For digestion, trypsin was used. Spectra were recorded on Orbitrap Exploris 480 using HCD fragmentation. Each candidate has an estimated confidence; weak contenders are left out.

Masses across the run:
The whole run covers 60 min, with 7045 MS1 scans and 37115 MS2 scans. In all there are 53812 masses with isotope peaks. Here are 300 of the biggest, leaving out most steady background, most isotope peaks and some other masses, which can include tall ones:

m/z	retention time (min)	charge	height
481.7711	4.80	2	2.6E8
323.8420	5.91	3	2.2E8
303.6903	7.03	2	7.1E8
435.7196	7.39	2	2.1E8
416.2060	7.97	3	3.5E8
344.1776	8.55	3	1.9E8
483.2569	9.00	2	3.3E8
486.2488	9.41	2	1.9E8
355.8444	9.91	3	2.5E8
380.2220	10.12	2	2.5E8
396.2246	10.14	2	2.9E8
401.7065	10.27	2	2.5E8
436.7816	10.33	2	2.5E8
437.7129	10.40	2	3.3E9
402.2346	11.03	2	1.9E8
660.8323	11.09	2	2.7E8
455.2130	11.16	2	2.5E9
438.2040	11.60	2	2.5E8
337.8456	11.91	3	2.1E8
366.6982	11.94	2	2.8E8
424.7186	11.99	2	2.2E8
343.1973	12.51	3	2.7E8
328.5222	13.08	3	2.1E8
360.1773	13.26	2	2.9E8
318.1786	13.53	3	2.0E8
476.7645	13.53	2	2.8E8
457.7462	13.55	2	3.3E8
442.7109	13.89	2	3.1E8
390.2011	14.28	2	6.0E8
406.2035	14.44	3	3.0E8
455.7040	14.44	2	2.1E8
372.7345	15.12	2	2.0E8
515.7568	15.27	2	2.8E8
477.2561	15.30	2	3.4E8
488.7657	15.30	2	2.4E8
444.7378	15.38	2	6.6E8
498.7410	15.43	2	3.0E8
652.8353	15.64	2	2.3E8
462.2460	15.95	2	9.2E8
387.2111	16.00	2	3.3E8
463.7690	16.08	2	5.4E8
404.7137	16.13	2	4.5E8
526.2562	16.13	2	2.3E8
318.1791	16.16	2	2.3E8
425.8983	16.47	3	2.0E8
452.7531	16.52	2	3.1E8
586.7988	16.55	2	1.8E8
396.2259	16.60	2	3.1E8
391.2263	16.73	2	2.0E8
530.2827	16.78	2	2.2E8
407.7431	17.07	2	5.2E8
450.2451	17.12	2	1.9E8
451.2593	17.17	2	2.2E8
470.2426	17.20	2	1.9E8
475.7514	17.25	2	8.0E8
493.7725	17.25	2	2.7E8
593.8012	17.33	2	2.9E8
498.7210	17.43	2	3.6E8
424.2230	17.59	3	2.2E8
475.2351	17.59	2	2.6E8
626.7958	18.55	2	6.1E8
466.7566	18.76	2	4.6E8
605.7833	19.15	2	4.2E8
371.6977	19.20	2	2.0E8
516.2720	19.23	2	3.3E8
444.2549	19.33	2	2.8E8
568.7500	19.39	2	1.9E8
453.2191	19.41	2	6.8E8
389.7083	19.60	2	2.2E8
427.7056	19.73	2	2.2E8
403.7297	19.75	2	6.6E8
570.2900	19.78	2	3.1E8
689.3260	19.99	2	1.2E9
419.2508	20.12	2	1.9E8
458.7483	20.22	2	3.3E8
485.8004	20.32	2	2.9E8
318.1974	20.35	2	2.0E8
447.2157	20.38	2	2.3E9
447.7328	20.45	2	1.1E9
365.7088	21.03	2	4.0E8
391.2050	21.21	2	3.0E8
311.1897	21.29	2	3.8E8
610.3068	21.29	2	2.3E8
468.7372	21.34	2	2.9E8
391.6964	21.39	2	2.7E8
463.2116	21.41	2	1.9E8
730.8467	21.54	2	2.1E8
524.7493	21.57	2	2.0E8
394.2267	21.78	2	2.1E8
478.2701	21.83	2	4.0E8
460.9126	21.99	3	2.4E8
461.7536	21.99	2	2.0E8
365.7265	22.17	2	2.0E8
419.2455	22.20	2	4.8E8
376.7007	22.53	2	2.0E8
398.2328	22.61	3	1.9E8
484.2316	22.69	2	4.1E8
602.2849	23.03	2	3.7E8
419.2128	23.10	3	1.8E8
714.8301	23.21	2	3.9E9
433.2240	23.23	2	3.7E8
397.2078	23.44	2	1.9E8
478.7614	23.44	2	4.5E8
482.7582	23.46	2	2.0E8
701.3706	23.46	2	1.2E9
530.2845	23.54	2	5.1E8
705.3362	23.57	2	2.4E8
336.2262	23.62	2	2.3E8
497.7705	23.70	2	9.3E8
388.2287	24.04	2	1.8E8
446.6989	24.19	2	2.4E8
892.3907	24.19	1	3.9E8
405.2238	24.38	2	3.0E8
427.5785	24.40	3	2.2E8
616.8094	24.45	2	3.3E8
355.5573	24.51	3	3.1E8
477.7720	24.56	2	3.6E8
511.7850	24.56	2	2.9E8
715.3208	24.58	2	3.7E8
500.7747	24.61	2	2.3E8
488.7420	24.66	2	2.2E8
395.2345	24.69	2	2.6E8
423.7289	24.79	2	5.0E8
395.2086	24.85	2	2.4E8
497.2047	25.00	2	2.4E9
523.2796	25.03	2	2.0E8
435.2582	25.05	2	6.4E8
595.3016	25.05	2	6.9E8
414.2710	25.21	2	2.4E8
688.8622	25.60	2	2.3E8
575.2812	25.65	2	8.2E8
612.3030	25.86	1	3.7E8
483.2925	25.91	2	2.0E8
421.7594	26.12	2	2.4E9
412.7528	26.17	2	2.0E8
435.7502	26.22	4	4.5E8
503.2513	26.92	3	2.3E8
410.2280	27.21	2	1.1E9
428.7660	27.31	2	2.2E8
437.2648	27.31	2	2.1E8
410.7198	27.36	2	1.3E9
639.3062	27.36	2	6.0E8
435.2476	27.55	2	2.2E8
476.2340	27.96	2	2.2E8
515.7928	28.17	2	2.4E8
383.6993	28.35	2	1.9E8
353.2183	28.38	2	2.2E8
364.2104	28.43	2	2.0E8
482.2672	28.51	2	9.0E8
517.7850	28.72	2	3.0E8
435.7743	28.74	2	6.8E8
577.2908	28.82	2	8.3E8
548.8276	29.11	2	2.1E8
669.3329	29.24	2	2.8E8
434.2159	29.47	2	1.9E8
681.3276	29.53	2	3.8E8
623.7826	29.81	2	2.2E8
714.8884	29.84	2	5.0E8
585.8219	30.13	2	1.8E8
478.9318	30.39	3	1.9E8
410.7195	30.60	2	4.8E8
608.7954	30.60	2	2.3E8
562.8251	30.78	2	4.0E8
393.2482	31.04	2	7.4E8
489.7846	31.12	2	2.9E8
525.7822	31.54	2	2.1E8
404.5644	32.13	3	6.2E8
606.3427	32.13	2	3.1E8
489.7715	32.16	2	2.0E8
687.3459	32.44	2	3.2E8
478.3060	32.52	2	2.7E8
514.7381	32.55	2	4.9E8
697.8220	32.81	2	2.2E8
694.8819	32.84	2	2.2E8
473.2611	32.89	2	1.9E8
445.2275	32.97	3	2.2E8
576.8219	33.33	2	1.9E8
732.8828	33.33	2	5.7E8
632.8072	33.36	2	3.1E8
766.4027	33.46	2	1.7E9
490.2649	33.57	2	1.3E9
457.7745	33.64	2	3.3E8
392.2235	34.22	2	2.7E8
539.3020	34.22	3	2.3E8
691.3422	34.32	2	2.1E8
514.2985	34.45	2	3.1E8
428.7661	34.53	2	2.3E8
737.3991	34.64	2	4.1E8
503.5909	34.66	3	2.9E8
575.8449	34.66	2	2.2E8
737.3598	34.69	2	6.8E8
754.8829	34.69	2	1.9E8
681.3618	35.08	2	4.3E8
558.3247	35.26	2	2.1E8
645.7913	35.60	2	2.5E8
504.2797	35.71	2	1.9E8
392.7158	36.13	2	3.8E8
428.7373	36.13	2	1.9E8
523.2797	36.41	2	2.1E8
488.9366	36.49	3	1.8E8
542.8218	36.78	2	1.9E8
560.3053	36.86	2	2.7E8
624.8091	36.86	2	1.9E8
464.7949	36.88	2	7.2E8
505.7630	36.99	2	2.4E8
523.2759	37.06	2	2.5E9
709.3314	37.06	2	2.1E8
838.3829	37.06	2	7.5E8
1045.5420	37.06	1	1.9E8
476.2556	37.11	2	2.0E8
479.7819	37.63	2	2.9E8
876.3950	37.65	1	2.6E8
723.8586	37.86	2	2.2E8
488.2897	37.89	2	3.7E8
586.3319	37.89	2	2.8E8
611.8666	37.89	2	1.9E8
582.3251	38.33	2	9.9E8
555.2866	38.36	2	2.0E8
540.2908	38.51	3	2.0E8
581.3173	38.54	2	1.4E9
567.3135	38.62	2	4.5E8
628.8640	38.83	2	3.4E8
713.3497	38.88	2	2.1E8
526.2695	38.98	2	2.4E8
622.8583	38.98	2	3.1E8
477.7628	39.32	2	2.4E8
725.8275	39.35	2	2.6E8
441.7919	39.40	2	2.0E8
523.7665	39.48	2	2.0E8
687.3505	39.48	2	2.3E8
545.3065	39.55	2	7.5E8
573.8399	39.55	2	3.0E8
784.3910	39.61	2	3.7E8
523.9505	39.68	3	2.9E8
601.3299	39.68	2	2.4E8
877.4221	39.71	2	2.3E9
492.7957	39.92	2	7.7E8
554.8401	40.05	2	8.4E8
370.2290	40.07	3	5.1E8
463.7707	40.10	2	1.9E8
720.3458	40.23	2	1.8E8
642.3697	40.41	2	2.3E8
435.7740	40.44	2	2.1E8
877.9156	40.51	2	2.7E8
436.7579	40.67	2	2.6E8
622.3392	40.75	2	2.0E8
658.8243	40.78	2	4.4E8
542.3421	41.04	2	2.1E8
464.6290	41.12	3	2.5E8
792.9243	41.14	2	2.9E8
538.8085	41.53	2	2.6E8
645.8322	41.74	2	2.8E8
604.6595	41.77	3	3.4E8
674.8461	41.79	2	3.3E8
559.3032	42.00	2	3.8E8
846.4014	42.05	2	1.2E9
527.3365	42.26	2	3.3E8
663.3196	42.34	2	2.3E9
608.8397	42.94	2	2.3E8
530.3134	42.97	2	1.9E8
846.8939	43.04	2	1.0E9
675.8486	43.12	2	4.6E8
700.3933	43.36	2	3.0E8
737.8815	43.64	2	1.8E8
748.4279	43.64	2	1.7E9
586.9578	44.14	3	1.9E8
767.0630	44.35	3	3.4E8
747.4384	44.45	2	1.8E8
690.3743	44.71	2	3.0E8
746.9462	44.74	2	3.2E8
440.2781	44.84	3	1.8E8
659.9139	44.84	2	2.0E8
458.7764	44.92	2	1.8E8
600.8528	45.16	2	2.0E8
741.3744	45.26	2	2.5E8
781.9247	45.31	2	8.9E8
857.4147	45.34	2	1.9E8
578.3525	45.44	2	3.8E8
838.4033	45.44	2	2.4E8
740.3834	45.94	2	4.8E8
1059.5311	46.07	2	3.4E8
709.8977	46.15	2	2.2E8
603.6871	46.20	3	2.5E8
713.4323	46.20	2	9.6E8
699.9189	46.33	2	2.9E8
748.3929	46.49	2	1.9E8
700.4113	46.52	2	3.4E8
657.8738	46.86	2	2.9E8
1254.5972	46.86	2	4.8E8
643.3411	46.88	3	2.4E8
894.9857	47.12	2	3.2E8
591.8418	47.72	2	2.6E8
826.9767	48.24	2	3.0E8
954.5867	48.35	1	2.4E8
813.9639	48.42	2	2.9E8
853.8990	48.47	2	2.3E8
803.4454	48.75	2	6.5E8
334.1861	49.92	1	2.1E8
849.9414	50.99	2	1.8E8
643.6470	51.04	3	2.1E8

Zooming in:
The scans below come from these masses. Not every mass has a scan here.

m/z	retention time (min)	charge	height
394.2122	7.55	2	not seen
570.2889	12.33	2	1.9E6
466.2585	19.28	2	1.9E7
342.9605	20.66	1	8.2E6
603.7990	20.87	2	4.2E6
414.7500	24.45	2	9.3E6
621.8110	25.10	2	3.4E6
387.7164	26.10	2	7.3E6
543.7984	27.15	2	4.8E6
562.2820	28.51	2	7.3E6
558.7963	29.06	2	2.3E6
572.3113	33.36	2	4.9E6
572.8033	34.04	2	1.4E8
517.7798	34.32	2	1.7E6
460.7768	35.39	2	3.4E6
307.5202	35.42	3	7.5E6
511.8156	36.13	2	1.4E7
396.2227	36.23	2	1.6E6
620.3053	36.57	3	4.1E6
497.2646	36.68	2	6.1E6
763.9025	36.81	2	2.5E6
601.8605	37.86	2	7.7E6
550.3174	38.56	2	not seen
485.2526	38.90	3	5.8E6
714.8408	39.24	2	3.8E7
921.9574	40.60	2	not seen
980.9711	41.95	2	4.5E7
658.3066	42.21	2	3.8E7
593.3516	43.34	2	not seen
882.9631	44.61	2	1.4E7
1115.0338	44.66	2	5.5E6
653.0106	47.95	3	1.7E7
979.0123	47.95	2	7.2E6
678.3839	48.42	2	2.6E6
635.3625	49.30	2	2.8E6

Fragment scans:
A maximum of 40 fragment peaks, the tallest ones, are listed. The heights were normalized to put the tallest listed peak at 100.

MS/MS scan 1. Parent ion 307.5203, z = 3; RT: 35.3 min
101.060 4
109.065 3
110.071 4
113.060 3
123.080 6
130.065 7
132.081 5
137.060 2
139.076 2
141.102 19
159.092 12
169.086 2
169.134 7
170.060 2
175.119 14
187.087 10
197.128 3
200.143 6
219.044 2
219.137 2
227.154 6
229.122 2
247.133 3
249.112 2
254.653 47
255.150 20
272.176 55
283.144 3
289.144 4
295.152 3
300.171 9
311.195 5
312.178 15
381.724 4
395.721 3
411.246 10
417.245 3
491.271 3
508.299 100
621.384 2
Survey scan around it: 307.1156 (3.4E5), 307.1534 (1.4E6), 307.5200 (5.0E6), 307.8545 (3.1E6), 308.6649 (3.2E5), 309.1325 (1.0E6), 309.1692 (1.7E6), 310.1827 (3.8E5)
Interpreted peaks:
175.119 y1+ +R
312.178 y2+ +H
411.246 y3+ +V
508.299 y4+ +P
254.653 y4++
621.384 y5+ +I
311.195 y5++
300.171 b2+ +LW
295.152 y2-NH3+
491.271 y4-NH3+
395.721 y6-NH3++
272.176 a2+
169.134 internal-PV-CO
197.128 internal-PV
110.071 immonium H
159.092 immonium W
Suggested sequence: LWIPVHR [98%]

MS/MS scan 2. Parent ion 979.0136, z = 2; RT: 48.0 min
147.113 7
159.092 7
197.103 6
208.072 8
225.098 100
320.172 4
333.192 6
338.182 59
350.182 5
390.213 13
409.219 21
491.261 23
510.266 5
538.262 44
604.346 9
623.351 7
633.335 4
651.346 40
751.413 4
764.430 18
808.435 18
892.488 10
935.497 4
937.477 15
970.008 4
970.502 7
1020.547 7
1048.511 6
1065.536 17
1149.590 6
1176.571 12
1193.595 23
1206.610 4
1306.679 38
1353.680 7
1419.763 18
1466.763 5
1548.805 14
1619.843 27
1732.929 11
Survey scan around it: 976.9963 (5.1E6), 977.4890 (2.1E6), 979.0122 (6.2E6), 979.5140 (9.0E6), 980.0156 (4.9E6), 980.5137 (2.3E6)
Interpreted peaks:
147.113 y1+ +K
333.192 y2+ +W
390.213 y3+ +G
491.261 y4+ +T
604.346 y5+ +I
751.413 y6+ +F
808.435 y7+ +G
937.477 y8+ +E
1065.536 y9+ +Q
1193.595 y10+ +Q
1306.679 y11+ +L
1419.763 y12+ +I
1548.805 y13+ +E
1619.843 y14+ +A
1732.929 y15+ +I
935.497 y16++ +H
225.098 b2+ +SH
338.182 b3+ +I
409.219 b4+ +A
538.262 b5+ +E
651.346 b6+ +I
764.430 b7+ +L
892.488 b8+ +Q
1020.547 b9+ +Q
1149.590 b10+ +E
1206.610 b11+ +G
1353.680 b12+ +F
1466.763 b13+ +I
1048.511 y9-NH3+
1176.571 y10-NH3+
320.172 b3-H2O+
633.335 b6-H2O+
197.103 a2+
510.266 a5+
623.351 a6+
970.008 p-H2O++
970.502 p-NH3++
159.092 immonium W
Suggested sequence: SHIAEILQQEGFITGWK [99%]

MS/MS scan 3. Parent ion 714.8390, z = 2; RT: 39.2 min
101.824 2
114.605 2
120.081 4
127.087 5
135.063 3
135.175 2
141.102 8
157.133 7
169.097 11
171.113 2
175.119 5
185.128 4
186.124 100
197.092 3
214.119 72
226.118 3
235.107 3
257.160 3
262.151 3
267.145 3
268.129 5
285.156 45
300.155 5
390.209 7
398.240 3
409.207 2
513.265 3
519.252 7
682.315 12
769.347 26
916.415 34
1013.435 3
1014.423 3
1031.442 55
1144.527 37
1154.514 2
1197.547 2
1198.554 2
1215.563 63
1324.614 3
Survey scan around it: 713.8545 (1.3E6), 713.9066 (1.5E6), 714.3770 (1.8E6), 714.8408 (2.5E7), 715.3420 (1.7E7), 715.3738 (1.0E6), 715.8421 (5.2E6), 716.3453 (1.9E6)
Interpreted peaks:
175.119 y1+ +R
262.151 y2+ +S
390.209 y3+ +Q
519.252 y4+ +E
682.315 y5+ +Y
769.347 y6+ +S
916.415 y7+ +F
1031.442 y8+ +D
1144.527 y9+ +L
1215.563 y10+ +A
214.119 b2+ +NV
285.156 b3+ +A
398.240 b4+ +L
513.265 b5+ +D
1013.435 y8-H2O+
1014.423 y8-NH3+
1197.547 y10-H2O+
197.092 b2-NH3+
267.145 b3-H2O+
268.129 b3-NH3+
186.124 a2+
257.160 a3+
157.133 internal-AL-CO
171.113 internal-VA
185.128 internal-AL
235.107 internal-FS
300.155 internal-ALD
120.081 immonium F
1198.554 y10-H2O+ isotope
Suggested sequence: NVALDFSYEQSR [99%]

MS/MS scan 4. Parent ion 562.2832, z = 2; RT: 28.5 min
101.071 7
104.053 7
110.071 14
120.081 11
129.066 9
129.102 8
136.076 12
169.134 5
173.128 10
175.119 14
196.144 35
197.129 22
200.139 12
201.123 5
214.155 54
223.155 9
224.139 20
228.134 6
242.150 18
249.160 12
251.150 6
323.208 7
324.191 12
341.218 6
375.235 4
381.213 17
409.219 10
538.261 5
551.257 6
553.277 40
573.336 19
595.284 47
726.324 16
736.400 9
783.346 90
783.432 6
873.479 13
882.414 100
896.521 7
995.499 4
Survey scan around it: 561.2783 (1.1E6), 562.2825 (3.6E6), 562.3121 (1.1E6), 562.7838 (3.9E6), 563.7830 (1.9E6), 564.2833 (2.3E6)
Interpreted peaks:
175.119 y1+ +R
409.219 y3+ +AY
538.261 y4+ +E
595.284 y5+ +G
726.324 y6+ +M
783.346 y7+ +G
882.414 y8+ +V
995.499 y9+ +I
242.150 b2+ +QI
341.218 b3+ +V
224.139 b2-H2O+
323.208 b3-H2O+
324.191 b3-NH3+
381.213 b4-NH3+
101.071 a1+
214.155 a2+
553.277 p-H2O++
104.053 immonium M
136.076 immonium Y
Suggested sequence: QIVGMGEAYR [99%]

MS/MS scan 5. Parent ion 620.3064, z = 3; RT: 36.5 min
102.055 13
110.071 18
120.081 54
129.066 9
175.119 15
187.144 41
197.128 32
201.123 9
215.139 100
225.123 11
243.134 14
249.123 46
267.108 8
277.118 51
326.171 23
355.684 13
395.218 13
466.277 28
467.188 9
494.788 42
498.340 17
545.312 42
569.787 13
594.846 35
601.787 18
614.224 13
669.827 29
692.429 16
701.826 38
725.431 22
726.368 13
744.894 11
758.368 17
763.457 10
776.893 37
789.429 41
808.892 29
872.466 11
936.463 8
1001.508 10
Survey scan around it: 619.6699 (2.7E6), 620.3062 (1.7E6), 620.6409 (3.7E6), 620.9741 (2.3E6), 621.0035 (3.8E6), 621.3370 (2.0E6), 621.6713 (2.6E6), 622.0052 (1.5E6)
Interpreted peaks:
175.119 y1+ +R
789.429 y7+
395.218 y7++
936.463 y8+ +M(+15.99)
601.787 y10++ +HE
701.826 y12++ +AE
758.368 y13++ +L
808.892 y14++ +T
243.134 b2+ +EI
725.431 y7-CH4SO+
872.466 y8-CH4SO+
1001.508 y9-CH4SO+
569.787 y10-CH4SO++
669.827 y12-CH4SO++
726.368 y13-CH4SO++
776.893 y14-CH4SO++
225.123 b2-H2O+
326.171 b3-H2O+
102.055 a1+
215.139 a2+
467.188 internal-AEHE
110.071 immonium H
Suggested sequence: EITLAEHEM(+15.99)PGLM(+15.99)SIR [90%]

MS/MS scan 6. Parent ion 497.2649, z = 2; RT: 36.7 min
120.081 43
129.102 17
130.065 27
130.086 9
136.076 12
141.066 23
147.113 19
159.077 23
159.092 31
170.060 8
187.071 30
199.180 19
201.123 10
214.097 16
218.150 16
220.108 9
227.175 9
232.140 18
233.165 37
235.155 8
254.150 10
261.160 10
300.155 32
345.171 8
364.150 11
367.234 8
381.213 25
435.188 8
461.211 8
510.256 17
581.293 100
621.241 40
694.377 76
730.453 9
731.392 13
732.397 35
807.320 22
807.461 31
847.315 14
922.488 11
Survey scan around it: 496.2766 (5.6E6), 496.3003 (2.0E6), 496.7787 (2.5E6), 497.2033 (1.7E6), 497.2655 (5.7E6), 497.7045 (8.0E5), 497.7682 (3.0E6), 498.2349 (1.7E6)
Interpreted peaks:
147.113 y1+ +K
218.150 y2+ +A
381.213 y3+ +Y
510.256 y4+ +E
581.293 y5+ +A
694.377 y6+ +L
807.461 y7+ +L
922.488 y8+ +D
187.071 b2+ +AD
300.155 b3+ +L
129.102 y1-H2O+
130.086 y1-NH3+
201.123 y2-NH3+
159.077 a2+
199.180 internal-LL-CO
227.175 internal-LL
364.150 internal-AEY
435.188 internal-AEYA
136.076 immonium Y
Suggested sequence: ADLLAEYAK [99%]

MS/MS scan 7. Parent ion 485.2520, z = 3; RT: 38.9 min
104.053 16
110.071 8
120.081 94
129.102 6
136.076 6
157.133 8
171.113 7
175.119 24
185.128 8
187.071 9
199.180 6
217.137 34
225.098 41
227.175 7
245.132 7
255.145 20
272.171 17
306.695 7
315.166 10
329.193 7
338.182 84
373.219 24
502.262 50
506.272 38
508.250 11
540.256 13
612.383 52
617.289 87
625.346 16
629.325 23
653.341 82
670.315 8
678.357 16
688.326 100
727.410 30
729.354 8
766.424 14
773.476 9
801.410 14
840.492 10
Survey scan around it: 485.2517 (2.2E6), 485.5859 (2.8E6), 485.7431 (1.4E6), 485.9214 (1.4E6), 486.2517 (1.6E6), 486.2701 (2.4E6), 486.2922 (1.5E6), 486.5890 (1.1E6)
Interpreted peaks:
175.119 y1+ +R
272.171 y2+ +P
373.219 y3+ +T
502.262 y4+ +E
617.289 y5+ +D
688.326 y6+ +A
801.410 y7+ +L
225.098 b2+ +SH
338.182 b3+ +I
506.272 b5+ +PA
653.341 b6+ +F
766.424 b7+ +L
255.145 y2-NH3+
670.315 y6-H2O+
625.346 a6+
157.133 internal-LA-CO
185.128 internal-LA
187.071 internal-AD
110.071 immonium H
120.081 immonium F
Suggested sequence: SHIPAFLADETPR [99%]

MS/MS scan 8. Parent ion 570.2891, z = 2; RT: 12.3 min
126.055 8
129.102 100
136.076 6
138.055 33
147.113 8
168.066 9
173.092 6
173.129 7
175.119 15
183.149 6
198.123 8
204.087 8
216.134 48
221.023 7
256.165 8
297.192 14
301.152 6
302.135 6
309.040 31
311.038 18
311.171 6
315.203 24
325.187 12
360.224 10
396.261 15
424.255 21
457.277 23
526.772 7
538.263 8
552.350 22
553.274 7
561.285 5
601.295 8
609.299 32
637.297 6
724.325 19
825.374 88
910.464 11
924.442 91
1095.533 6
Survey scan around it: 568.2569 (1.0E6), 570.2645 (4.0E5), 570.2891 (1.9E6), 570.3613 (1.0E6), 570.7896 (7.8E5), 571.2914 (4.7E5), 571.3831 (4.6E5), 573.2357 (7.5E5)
Interpreted peaks:
175.119 y1+ +R
538.263 y4+ +AYE
609.299 y5+ +A
724.325 y6+ +D
825.374 y7+ +T
924.442 y8+ +V
526.772 y9++ +K
216.134 b2+ +SK
315.203 b3+ +V
198.123 b2-H2O+
297.192 b3-H2O+
561.285 p-H2O++
136.076 immonium Y
Suggested sequence: SKVTDAAYER [99%]

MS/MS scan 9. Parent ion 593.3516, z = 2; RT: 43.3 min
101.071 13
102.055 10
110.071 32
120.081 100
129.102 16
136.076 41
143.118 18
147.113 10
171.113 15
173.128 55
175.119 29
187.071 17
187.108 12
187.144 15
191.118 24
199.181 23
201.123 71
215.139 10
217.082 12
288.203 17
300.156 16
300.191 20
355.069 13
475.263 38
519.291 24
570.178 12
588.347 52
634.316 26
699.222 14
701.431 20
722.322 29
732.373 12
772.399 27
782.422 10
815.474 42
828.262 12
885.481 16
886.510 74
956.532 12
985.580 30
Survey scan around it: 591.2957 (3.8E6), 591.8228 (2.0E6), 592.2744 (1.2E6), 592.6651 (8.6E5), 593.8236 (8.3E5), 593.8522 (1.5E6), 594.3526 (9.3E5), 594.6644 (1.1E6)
Interpreted peaks:
175.119 y1+ +R
475.263 y4+ +SVN
588.347 y5+ +I
701.431 y6+ +L
815.474 y7+ +N
886.510 y8+ +A
985.580 y9+ +V
201.123 b2+ +SL
300.191 b3+ +V
173.128 a2+
143.118 internal-VA-CO
171.113 internal-VA
187.108 internal-SV
Suggested sequence: SLVANLISVNR [99%]

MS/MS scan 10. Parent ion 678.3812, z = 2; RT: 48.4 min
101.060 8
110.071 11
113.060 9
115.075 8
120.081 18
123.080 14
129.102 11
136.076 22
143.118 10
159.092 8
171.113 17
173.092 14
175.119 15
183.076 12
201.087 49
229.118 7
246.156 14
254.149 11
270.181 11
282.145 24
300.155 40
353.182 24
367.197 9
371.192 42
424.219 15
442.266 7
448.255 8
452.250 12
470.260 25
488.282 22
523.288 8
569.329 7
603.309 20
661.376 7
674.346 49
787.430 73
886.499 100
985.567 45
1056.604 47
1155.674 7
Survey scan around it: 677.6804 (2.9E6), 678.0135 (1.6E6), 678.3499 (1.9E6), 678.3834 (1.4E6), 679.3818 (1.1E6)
Interpreted peaks:
175.119 y1+ +R
246.156 y2+ +A
488.282 y4+ +LE
603.309 y5+ +D
674.346 y6+ +A
787.430 y7+ +L
886.499 y8+ +V
985.567 y9+ +V
1056.604 y10+ +A
1155.674 y11+ +V
201.087 b2+ +EA
300.155 b3+ +V
371.192 b4+ +A
470.260 b5+ +V
569.329 b6+ +V
183.076 b2-H2O+
282.145 b3-H2O+
353.182 b4-H2O+
452.250 b5-H2O+
173.092 a2+
442.266 a5+
143.118 internal-AV-CO
171.113 internal-AV
229.118 internal-DL
270.181 internal-VAV
Suggested sequence: EAVAVVLADLEAR [99%]

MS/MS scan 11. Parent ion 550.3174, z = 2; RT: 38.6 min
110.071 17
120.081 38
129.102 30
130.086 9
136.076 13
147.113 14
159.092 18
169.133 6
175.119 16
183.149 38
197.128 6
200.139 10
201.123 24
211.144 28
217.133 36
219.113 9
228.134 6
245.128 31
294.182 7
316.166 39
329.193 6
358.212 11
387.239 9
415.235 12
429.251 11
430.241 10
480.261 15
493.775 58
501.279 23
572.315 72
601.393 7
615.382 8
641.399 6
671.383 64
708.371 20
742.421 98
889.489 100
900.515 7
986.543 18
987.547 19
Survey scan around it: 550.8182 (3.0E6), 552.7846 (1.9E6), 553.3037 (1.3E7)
Interpreted peaks:
175.119 y1+ +R
329.193 y3+ +GP
430.241 y4+ +T
501.279 y5+ +A
572.315 y6+ +A
671.383 y7+ +V
742.421 y8+ +A
889.489 y9+ +F
986.543 y10+ +P
493.775 y10++
211.144 b2+ +LP
358.212 b3+ +F
429.251 b4+ +A
183.149 a2+
217.133 internal-PF-CO
219.113 internal-FA
245.128 internal-PF
316.166 internal-PFA
415.235 internal-PFAV
120.081 immonium F
987.547 y10+ isotope
Suggested sequence: LPFAVAATGPR [99%]

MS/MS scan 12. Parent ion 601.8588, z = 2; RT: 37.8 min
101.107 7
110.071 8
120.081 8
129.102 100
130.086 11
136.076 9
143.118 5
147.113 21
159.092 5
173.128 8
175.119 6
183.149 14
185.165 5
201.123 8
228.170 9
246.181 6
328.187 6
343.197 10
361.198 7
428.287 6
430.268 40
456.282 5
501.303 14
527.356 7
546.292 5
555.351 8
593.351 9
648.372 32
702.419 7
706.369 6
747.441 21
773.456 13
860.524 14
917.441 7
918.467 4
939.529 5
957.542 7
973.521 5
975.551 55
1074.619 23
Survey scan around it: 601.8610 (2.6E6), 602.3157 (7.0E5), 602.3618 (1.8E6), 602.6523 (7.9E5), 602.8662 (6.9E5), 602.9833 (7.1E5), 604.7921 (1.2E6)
Interpreted peaks:
147.113 y1+ +K
246.181 y2+ +V
430.268 y4+ +PS
501.303 y5+ +A
648.372 y6+ +F
747.441 y7+ +V
860.524 y8+ +L
975.551 y9+ +D
1074.619 y10+ +V
228.170 b2+ +KV
343.197 b3+ +D
456.282 b4+ +L
555.351 b5+ +V
702.419 b6+ +F
773.456 b7+ +A
957.542 b9+ +PS
129.102 y1-H2O+
130.086 y1-NH3+
939.529 b9-H2O+
101.107 a1+
428.287 a4+
527.356 a5+
593.351 p-NH3++
328.187 internal-VDL
120.081 immonium F
Suggested sequence: KVDLVFAPSVK [99%]

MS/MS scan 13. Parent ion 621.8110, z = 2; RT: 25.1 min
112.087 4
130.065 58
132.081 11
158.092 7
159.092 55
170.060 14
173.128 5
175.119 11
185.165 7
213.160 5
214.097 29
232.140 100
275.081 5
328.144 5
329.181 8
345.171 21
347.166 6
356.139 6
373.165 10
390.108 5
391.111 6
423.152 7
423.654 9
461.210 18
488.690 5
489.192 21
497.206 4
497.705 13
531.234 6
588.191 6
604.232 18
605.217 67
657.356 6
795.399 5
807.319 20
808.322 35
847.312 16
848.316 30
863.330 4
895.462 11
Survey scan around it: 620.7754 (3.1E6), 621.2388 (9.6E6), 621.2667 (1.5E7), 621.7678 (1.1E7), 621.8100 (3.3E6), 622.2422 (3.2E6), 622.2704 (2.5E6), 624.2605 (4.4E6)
Interpreted peaks:
175.119 y1+ +R
895.462 y9+
158.092 y1-NH3+
173.128 a2+
112.087 immonium R-NH3
Suggested sequence: VTM(+15.99)GSYGIGVSR [60%]

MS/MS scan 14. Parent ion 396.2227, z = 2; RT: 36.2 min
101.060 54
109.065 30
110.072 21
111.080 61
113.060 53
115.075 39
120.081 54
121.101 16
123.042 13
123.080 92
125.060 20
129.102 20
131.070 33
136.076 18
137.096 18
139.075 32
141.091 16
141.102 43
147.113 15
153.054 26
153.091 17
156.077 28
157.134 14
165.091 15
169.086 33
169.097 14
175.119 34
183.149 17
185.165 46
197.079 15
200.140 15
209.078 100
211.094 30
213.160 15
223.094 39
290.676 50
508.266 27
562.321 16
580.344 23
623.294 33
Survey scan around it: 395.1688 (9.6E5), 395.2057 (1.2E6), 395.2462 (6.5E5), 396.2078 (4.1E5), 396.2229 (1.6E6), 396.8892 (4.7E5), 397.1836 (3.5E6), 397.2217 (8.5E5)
Interpreted peaks: no assignments
Suggested sequence: not identified

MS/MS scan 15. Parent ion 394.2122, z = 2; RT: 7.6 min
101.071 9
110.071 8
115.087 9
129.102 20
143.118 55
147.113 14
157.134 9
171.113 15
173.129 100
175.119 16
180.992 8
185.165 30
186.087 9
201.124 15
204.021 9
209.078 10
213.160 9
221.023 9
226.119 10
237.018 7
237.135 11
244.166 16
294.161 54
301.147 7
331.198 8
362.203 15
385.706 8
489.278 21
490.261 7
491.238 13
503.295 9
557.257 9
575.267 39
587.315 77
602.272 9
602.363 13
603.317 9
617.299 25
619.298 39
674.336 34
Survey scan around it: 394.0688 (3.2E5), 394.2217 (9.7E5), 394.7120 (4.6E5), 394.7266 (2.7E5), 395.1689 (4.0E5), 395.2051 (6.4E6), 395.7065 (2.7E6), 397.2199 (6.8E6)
Interpreted peaks:
147.113 y1+ +K
244.166 y2+ +P
331.198 y3+ +S
575.267 y5+ +ED
674.336 y6+ +V
213.160 b2+ +IV
129.102 y1-H2O+
557.257 y5-H2O+
185.165 a2+
Suggested sequence: IVEDSPK [99%]

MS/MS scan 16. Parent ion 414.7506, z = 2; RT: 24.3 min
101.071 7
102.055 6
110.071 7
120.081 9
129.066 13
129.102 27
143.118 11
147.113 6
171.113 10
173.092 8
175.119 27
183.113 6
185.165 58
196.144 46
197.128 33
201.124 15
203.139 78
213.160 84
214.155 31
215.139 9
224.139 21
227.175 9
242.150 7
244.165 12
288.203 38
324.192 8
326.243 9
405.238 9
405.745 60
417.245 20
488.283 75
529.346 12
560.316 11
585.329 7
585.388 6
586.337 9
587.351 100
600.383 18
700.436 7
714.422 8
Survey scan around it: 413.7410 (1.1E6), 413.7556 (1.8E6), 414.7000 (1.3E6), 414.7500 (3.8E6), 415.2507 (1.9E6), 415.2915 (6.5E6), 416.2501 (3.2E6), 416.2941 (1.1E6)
Interpreted peaks:
175.119 y1+ +R
288.203 y2+ +L
417.245 y3+ +E
488.283 y4+ +A
587.351 y5+ +V
700.436 y6+ +I
242.150 b2+ +QI
224.139 b2-H2O+
324.192 b3-NH3+
101.071 a1+
214.155 a2+
405.745 p-H2O++
143.118 internal-VA-CO
171.113 internal-VA
185.165 internal-IV-CO
213.160 internal-IV
102.055 immonium E
Suggested sequence: QIVAELR [98%]

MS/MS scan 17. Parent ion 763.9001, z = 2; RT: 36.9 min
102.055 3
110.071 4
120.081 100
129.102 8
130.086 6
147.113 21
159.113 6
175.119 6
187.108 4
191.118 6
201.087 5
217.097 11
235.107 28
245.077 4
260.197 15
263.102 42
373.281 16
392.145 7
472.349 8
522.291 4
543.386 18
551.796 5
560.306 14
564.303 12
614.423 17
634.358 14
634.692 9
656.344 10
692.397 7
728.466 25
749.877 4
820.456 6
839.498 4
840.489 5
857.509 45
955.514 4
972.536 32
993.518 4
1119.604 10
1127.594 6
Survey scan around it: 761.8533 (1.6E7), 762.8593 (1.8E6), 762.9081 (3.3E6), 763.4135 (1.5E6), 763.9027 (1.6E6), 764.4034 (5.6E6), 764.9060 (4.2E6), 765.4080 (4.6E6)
Interpreted peaks: no assignments
Suggested sequence: no peptide assigned

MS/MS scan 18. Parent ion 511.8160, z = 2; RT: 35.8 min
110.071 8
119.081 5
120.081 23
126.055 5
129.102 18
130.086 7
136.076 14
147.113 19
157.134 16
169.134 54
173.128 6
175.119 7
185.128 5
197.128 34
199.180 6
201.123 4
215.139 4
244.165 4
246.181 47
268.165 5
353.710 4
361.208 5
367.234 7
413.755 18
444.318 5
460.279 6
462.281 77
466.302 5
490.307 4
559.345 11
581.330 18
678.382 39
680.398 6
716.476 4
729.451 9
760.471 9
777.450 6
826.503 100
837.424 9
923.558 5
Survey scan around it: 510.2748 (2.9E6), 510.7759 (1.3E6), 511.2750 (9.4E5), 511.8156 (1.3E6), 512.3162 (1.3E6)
Interpreted peaks:
147.113 y1+ +K
246.181 y2+ +V
361.208 y3+ +D
460.279 y4+ +V
559.345 y5+ +V
729.451 y7+ +GL
826.503 y8+ +P
413.755 y8++
923.558 y9+ +P
462.281 y9++
197.128 b2+ +VP
777.450 b8+
129.102 y1-H2O+
130.086 y1-NH3+
169.134 a2+
268.165 internal-PGL
367.234 internal-PGLV
466.302 internal-PGLVV
581.330 internal-PGLVVD
Suggested sequence: VPPGLVVDVK [99%]

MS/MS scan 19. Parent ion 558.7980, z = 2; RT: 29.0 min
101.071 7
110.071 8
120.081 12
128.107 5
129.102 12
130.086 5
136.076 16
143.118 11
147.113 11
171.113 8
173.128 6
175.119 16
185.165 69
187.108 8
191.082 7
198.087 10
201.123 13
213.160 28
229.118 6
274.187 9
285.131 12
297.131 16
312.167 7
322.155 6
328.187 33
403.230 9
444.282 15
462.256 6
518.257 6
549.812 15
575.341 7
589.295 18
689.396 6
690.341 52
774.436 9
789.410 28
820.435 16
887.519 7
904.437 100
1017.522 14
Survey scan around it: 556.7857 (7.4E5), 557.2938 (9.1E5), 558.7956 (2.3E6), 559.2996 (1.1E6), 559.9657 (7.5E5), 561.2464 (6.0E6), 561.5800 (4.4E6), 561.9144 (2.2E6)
Interpreted peaks:
175.119 y1+ +R
274.187 y2+ +V
403.230 y3+ +E
518.257 y4+ +D
589.295 y5+ +A
690.341 y6+ +T
789.410 y7+ +V
904.437 y8+ +D
1017.522 y9+ +L
213.160 b2+ +VL
328.187 b3+ +D
185.165 a2+
173.128 internal-VT-CO
201.123 internal-VT
229.118 internal-LD
Suggested sequence: VLDVTADEVR [99%]

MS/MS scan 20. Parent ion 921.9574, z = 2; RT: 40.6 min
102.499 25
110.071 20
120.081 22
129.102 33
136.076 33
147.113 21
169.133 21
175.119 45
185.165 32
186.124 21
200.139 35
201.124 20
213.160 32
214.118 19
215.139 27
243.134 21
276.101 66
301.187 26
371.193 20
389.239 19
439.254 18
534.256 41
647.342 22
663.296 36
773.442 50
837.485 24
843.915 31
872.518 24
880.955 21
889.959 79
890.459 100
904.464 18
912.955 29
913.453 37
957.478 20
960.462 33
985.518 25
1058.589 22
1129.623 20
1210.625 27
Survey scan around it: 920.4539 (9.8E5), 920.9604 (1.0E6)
Compared with scan 5, the neutral mass is about 16.00 Da lighter. The peaks in common include scan 5's b2+ and y1+. Moved by the same mass: scan 5's y7+ to 773.442.
Interpreted peaks:
175.119 y1+ +R
773.442 y7+
243.134 b2+ +EI
985.518 y9-CH4SO+
439.254 b4-H2O+
215.139 a2+
889.959 p-CH4SO++
912.955 p-H2O++
913.453 p-NH3++
110.071 immonium H
890.459 p-CH4SO++ isotope
Suggested sequence: EITLAEHEM(+15.99)PGLMSIR [60%]

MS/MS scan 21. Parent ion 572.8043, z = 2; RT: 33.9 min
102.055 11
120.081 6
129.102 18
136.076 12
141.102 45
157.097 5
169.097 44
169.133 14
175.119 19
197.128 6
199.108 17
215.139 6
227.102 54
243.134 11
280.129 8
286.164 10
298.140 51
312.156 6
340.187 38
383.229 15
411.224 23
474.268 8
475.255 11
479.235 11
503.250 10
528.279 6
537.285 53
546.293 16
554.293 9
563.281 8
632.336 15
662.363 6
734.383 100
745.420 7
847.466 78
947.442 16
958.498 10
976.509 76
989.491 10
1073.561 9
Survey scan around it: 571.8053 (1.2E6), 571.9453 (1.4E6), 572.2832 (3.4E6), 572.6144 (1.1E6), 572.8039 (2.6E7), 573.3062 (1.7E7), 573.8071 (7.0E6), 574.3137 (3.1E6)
Interpreted peaks:
175.119 y1+ +R
474.268 y4+ +GIE
286.164 y5++ +P
734.383 y6+ +Y
847.466 y7+ +L
976.509 y8+ +E
1073.561 y9+ +P
537.285 y9++
169.097 b2+ +AP
298.140 b3+ +E
411.224 b4+ +L
554.293 y5-NH3+
958.498 y8-H2O+
528.279 y9-H2O++
280.129 b3-H2O+
141.102 a2+
383.229 a4+
199.108 internal-PE-CO
215.139 internal-EL-CO
227.102 internal-PE
243.134 internal-EL
340.187 internal-PEL
503.250 internal-PELY
102.055 immonium E
136.076 immonium Y
Suggested sequence: APELYPGIER [99%]

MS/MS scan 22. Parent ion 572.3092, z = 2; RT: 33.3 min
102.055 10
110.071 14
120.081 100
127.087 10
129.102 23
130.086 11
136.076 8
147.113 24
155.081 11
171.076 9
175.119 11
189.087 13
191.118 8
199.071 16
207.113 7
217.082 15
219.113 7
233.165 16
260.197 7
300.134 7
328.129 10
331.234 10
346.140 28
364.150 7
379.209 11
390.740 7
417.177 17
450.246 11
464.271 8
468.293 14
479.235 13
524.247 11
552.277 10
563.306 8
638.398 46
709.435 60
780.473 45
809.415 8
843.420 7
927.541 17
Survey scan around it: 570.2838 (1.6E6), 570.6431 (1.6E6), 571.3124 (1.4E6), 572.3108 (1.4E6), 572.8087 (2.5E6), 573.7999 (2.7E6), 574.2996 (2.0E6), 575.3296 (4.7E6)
Interpreted peaks:
147.113 y1+ +K
260.197 y2+ +L
331.234 y3+ +A
468.293 y4+ +H
638.398 y6+ +GL
709.435 y7+ +A
780.473 y8+ +A
390.740 y8++
927.541 y9+ +F
464.271 y9++
217.082 b2+ +ES
364.150 b3+ +F
129.102 y1-H2O+
130.086 y1-NH3+
199.071 b2-H2O+
346.140 b3-H2O+
417.177 b4-H2O+
102.055 a1+
189.087 a2+
563.306 p-H2O++
191.118 internal-FA-CO
219.113 internal-FA
379.209 internal-AGLH
110.071 immonium H
120.081 immonium F
Suggested sequence: ESFAAGLHALK [99%]

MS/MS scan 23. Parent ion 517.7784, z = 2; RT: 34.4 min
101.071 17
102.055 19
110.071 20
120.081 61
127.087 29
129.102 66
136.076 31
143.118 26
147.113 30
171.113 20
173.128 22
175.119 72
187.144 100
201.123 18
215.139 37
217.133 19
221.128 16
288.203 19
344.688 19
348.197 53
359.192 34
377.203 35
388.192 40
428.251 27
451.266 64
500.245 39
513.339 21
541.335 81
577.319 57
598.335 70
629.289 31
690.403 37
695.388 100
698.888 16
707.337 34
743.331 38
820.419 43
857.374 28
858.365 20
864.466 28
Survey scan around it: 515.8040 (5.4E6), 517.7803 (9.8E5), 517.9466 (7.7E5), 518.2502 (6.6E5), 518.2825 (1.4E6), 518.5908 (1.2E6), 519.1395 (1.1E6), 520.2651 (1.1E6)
Interpreted peaks:
147.113 y1+ +K
359.192 y3+ +PN(+0.98)
707.337 y7+
820.419 y8+ +I
215.139 b2+ +TI
129.102 y1-H2O+
187.144 a2+
120.081 immonium F
Suggested sequence: TIIGFGSPN(+0.98)K [75%]

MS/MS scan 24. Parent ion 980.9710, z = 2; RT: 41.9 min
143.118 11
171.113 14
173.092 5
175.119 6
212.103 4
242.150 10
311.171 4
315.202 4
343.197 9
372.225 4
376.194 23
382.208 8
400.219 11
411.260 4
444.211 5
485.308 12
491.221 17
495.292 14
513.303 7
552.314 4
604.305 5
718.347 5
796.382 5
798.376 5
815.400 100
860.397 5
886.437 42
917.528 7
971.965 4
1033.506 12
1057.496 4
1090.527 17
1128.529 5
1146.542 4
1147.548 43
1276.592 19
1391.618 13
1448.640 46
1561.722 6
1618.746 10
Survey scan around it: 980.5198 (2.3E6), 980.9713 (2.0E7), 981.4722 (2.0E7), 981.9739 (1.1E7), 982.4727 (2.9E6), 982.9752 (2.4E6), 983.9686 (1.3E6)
Interpreted peaks:
175.119 y1+ +R
376.194 y3+ +SN
491.221 y4+ +D
604.305 y5+ +L
718.347 y6+ +N
815.400 y7+ +P
886.437 y8+ +A
1033.506 y9+ +F
1090.527 y10+ +G
1147.548 y11+ +G
1276.592 y12+ +E
1391.618 y13+ +D
1448.640 y14+ +G
1561.722 y15+ +L
1618.746 y16+ +G
860.397 y17++ +T
171.113 b2+ +GL
242.150 b3+ +A
343.197 b4+ +T
400.219 b5+ +G
513.303 b6+ +L
1146.542 b13+
798.376 y7-NH3+
382.208 b5-H2O+
495.292 b6-H2O+
552.314 b7-H2O+
796.382 b9-H2O+
1057.496 b12-H2O+
1128.529 b13-H2O+
143.118 a2+
315.202 a4+
372.225 a5+
485.308 a6+
971.965 p-H2O++
173.092 internal-AT
212.103 internal-PN
Suggested sequence: GLATGLGDEGGFAPNLDSNR [99%]

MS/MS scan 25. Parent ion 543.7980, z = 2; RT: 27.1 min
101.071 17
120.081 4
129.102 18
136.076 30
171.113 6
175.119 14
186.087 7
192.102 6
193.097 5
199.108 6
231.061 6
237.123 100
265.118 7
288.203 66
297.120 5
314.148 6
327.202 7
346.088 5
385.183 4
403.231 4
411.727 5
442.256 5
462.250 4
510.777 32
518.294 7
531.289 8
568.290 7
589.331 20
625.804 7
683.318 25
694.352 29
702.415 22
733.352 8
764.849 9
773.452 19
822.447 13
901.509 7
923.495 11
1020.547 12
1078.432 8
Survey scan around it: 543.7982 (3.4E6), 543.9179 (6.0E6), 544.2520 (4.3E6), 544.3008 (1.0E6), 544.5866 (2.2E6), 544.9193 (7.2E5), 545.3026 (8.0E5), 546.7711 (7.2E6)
Interpreted peaks:
175.119 y1+ +R
518.294 y4+ +TLE
589.331 y5+ +A
702.415 y6+ +L
773.452 y7+ +A
901.509 y8+ +Q
186.087 b2+ +AN
314.148 b3+ +Q
385.183 b4+ +A
442.256 y8-H2O++
297.120 b3-NH3+
101.071 immonium Q
Suggested sequence: ANQALATLER [99%]
Looks chimeric with: TYDDDPTKYQDLR (3+), giving b2+ 265.118, y2+ 288.203, y3+ 403.231, y4+ 531.289, y5+ 694.352, y6+ 822.447, y7+ 923.495, y8+ 1020.547

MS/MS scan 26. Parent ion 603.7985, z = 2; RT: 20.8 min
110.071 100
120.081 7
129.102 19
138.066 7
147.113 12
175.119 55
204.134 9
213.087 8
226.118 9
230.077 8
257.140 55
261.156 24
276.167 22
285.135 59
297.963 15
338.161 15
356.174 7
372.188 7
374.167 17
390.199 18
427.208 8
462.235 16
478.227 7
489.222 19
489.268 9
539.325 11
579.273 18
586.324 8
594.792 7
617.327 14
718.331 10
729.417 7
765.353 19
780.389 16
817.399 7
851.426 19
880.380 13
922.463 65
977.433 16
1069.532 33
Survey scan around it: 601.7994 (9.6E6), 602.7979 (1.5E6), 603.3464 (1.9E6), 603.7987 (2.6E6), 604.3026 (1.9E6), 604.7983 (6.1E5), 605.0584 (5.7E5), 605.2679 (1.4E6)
Interpreted peaks:
147.113 y1+ +K
204.134 y2+ +G
261.156 y3+ +G
390.199 y4+ +E
489.268 y5+ +V
617.327 y7+ +GA
780.389 y8+ +Y
851.426 y9+ +A
922.463 y10+ +A
1069.532 y11+ +F
285.135 b2+ +HF
356.174 b3+ +A
427.208 b4+ +A
718.331 b7+ +YGA
817.399 b8+ +V
129.102 y1-H2O+
372.188 y4-H2O+
338.161 b3-H2O+
257.140 a2+
594.792 p-H2O++
110.071 immonium H
120.081 immonium F
Suggested sequence: HFAAYGAVEGGK [99%]

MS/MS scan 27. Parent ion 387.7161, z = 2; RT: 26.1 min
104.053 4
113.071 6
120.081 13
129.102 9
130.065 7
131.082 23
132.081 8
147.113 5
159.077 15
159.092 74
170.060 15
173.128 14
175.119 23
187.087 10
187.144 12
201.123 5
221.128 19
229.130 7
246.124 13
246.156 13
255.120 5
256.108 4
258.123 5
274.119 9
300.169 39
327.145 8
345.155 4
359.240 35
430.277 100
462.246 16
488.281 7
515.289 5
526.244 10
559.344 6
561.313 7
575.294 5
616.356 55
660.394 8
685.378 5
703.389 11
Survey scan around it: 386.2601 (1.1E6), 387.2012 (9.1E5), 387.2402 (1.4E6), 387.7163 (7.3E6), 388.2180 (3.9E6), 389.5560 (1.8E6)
Interpreted peaks:
175.119 y1+ +R
246.156 y2+ +A
359.240 y3+ +I
430.277 y4+ +A
616.356 y5+ +W
703.389 y6+ +S
159.077 b2+ +AS
345.155 b3+ +W
229.130 y2-NH3+
300.169 y5-NH3++
685.378 y6-H2O+
327.145 b3-H2O+
131.082 a2+
246.124 internal-SW-CO
256.108 internal-SW-H2O
258.123 internal-WA
274.119 internal-SW
159.092 immonium W
Suggested sequence: ASWAIAR [99%]

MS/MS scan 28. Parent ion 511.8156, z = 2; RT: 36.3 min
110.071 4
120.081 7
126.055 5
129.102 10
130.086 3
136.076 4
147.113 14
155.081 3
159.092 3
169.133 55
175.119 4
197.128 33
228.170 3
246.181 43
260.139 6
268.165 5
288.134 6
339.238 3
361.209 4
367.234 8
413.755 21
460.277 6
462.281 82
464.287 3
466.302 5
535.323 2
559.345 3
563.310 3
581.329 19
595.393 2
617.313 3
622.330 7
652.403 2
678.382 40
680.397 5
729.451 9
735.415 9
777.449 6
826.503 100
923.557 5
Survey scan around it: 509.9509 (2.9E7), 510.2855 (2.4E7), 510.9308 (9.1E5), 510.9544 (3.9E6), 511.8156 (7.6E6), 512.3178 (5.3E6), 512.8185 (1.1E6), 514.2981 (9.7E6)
Same precursor as scan 18. Recurring here: scan 18's y3+, y4+, y5+, y7+, y8+, y8++, y9+ and y9++.
Interpreted peaks:
147.113 y1+ +K
246.181 y2+ +V
361.209 y3+ +D
460.277 y4+ +V
559.345 y5+ +V
729.451 y7+ +GL
826.503 y8+ +P
413.755 y8++
923.557 y9+ +P
462.281 y9++
197.128 b2+ +VP
464.287 b5+ +PGL
777.449 b8+ +VVD
129.102 y1-H2O+
130.086 y1-NH3+
228.170 y2-H2O+
169.133 a2+
155.081 internal-PG
268.165 internal-PGL
367.234 internal-PGLV
466.302 internal-PGLVV
581.329 internal-PGLVVD
Suggested sequence: VPPGLVVDVK [99%]

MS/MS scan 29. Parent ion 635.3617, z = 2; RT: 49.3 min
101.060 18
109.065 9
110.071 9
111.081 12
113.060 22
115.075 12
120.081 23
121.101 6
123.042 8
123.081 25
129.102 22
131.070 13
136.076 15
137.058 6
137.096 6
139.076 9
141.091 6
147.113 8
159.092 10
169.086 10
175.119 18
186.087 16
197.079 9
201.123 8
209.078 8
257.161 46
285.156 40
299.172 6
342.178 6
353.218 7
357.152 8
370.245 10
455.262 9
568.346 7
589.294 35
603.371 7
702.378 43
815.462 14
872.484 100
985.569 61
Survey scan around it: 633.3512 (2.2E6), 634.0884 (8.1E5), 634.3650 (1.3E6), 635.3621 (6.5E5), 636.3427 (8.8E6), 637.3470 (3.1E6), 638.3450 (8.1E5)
Interpreted peaks:
175.119 y1+ +R
589.294 y5+
702.378 y6+ +L
815.462 y7+ +I
872.484 y8+ +G
985.569 y9+ +I
186.087 b3+ +AGG
285.156 b4+ +V
455.262 b6+ +IG
568.346 b7+ +I
257.161 a4+
Suggested sequence: AGGVIGILGELDR [50%] or AGGVLGILGELDR [50%]

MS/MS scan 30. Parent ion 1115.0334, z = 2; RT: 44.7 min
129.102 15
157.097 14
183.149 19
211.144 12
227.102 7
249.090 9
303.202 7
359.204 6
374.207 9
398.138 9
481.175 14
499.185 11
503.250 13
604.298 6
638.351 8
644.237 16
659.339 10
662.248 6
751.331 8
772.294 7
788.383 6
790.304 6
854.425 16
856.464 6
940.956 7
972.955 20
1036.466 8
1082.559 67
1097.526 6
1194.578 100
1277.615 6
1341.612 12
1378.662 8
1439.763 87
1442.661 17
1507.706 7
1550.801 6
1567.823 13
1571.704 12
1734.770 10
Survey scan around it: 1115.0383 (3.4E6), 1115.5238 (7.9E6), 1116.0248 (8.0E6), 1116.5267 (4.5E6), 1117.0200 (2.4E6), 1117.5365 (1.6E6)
Interpreted peaks:
359.204 y3+ +SPR
856.464 y9+
1082.559 y11+ +PE
1439.763 y14+ +PFL
1567.823 y15+ +Q
398.138 b3+ +SYM(+15.99)
499.185 b4+ +T
662.248 b5+ +Y
790.304 b6+ +Q
1550.801 y15-NH3+
481.175 b4-H2O+
644.237 b5-H2O+
772.294 b6-H2O+
183.149 internal-LP-CO
211.144 internal-LP
227.102 internal-PE
249.090 internal-M(+15.99)T
Suggested sequence: SYM(+15.99)TYQPFLPEAAAGNISPR [90%]
Looks chimeric with: GVEPIYETM(+15.99)PGWSESTFGVK (2+), giving b2+ 157.097, y3+ 303.202, y6+ 638.351, b6+ 659.339, b7+ 788.383, y8+ 854.425, b9+ 1036.466, y10+ 1097.526, y11+ 1194.578, y12+ 1341.612, y13+ 1442.661, y14+ 1571.704, y15+ 1734.770

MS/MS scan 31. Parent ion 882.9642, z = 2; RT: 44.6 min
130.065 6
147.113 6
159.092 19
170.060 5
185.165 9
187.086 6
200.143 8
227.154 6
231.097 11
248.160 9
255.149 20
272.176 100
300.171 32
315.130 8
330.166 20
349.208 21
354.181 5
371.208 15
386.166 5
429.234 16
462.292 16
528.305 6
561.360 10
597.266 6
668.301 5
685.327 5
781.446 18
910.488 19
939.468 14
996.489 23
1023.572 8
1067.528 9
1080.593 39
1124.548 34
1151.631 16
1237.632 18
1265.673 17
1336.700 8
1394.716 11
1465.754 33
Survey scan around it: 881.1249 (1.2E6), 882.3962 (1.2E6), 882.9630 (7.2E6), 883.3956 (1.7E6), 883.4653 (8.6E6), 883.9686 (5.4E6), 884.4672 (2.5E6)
Interpreted peaks:
147.113 y1+ +K
248.160 y2+ +T
349.208 y3+ +T
462.292 y4+ +I
561.360 y5+ +V
781.446 y7+ +GY
910.488 y8+ +E
1023.572 y9+ +L
1080.593 y10+ +G
1151.631 y11+ +A
1265.673 y12+ +N
1394.716 y13+ +E
1465.754 y14+ +A
300.171 b2+ +WI
371.208 b3+ +A
685.327 b6+ +ENA
597.266 b5-NH3+
668.301 b6-NH3+
272.176 a2+
315.130 internal-AEN
386.166 internal-AENA
159.092 immonium W
Suggested sequence: WIAENAGLEGYVITTK [99%]
Looks chimeric with: TQVVVLGAGPAGYSAAFR (2+), giving y9+ 939.468, y10+ 996.489, y11+ 1067.528, y12+ 1124.548, y13+ 1237.632, y14+ 1336.700

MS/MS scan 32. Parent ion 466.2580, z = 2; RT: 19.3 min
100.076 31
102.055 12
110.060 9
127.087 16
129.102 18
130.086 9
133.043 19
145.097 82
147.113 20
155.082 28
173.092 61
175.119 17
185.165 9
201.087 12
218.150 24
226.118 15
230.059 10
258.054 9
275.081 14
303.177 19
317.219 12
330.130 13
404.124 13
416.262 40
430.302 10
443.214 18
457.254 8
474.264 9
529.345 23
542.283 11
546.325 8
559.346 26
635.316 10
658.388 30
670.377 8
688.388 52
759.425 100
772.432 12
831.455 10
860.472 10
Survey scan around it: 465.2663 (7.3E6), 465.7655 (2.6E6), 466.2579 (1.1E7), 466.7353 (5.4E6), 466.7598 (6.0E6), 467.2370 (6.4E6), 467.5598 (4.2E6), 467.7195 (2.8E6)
Interpreted peaks:
147.113 y1+ +K
218.150 y2+ +A
317.219 y3+ +V
430.302 y4+ +L
559.346 y5+ +E
688.388 y6+ +E
759.425 y7+ +A
860.472 y8+ +T
173.092 b2+ +AT
129.102 y1-H2O+
130.086 y1-NH3+
670.377 y6-H2O+
155.082 b2-H2O+
226.118 b3-H2O+
145.097 a2+
457.254 p-H2O++
201.087 internal-AE
330.130 internal-AEE
443.214 internal-AEEL
102.055 immonium E
Suggested sequence: ATAEELVAK [99%]

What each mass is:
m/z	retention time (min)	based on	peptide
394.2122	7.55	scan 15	IVEDSPK
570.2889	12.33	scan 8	SKVTDAAYER
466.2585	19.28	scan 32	ATAEELVAK
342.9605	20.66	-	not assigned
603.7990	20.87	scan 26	HFAAYGAVEGGK
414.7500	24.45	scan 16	QIVAELR
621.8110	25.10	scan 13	VTM(+15.99)GSYGIGVSR (uncertain)
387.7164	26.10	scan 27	ASWAIAR
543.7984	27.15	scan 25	ANQALATLER
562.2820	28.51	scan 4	QIVGMGEAYR
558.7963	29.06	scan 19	VLDVTADEVR
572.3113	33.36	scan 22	ESFAAGLHALK
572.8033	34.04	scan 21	APELYPGIER
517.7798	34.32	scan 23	TIIGFGSPN(+0.98)K (uncertain)
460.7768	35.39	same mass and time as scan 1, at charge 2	LWIPVHR
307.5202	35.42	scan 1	LWIPVHR
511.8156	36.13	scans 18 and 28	VPPGLVVDVK
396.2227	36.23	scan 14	not assigned
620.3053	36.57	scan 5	EITLAEHEM(+15.99)PGLM(+15.99)SIR
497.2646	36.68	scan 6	ADLLAEYAK
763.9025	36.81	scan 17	not assigned
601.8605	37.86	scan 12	KVDLVFAPSVK
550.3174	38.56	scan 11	LPFAVAATGPR
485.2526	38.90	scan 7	SHIPAFLADETPR
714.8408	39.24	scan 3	NVALDFSYEQSR
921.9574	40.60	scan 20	EITLAEHEM(+15.99)PGLMSIR (uncertain)
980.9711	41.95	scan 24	GLATGLGDEGGFAPNLDSNR
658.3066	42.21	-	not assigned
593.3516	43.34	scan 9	SLVANLISVNR
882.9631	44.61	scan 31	WIAENAGLEGYVITTK
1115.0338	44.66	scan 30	SYM(+15.99)TYQPFLPEAAAGNISPR
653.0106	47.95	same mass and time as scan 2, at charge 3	SHIAEILQQEGFITGWK
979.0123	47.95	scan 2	SHIAEILQQEGFITGWK
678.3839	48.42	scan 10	EAVAVVLADLEAR
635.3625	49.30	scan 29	AGGVIGILGELDR (I or L uncertain)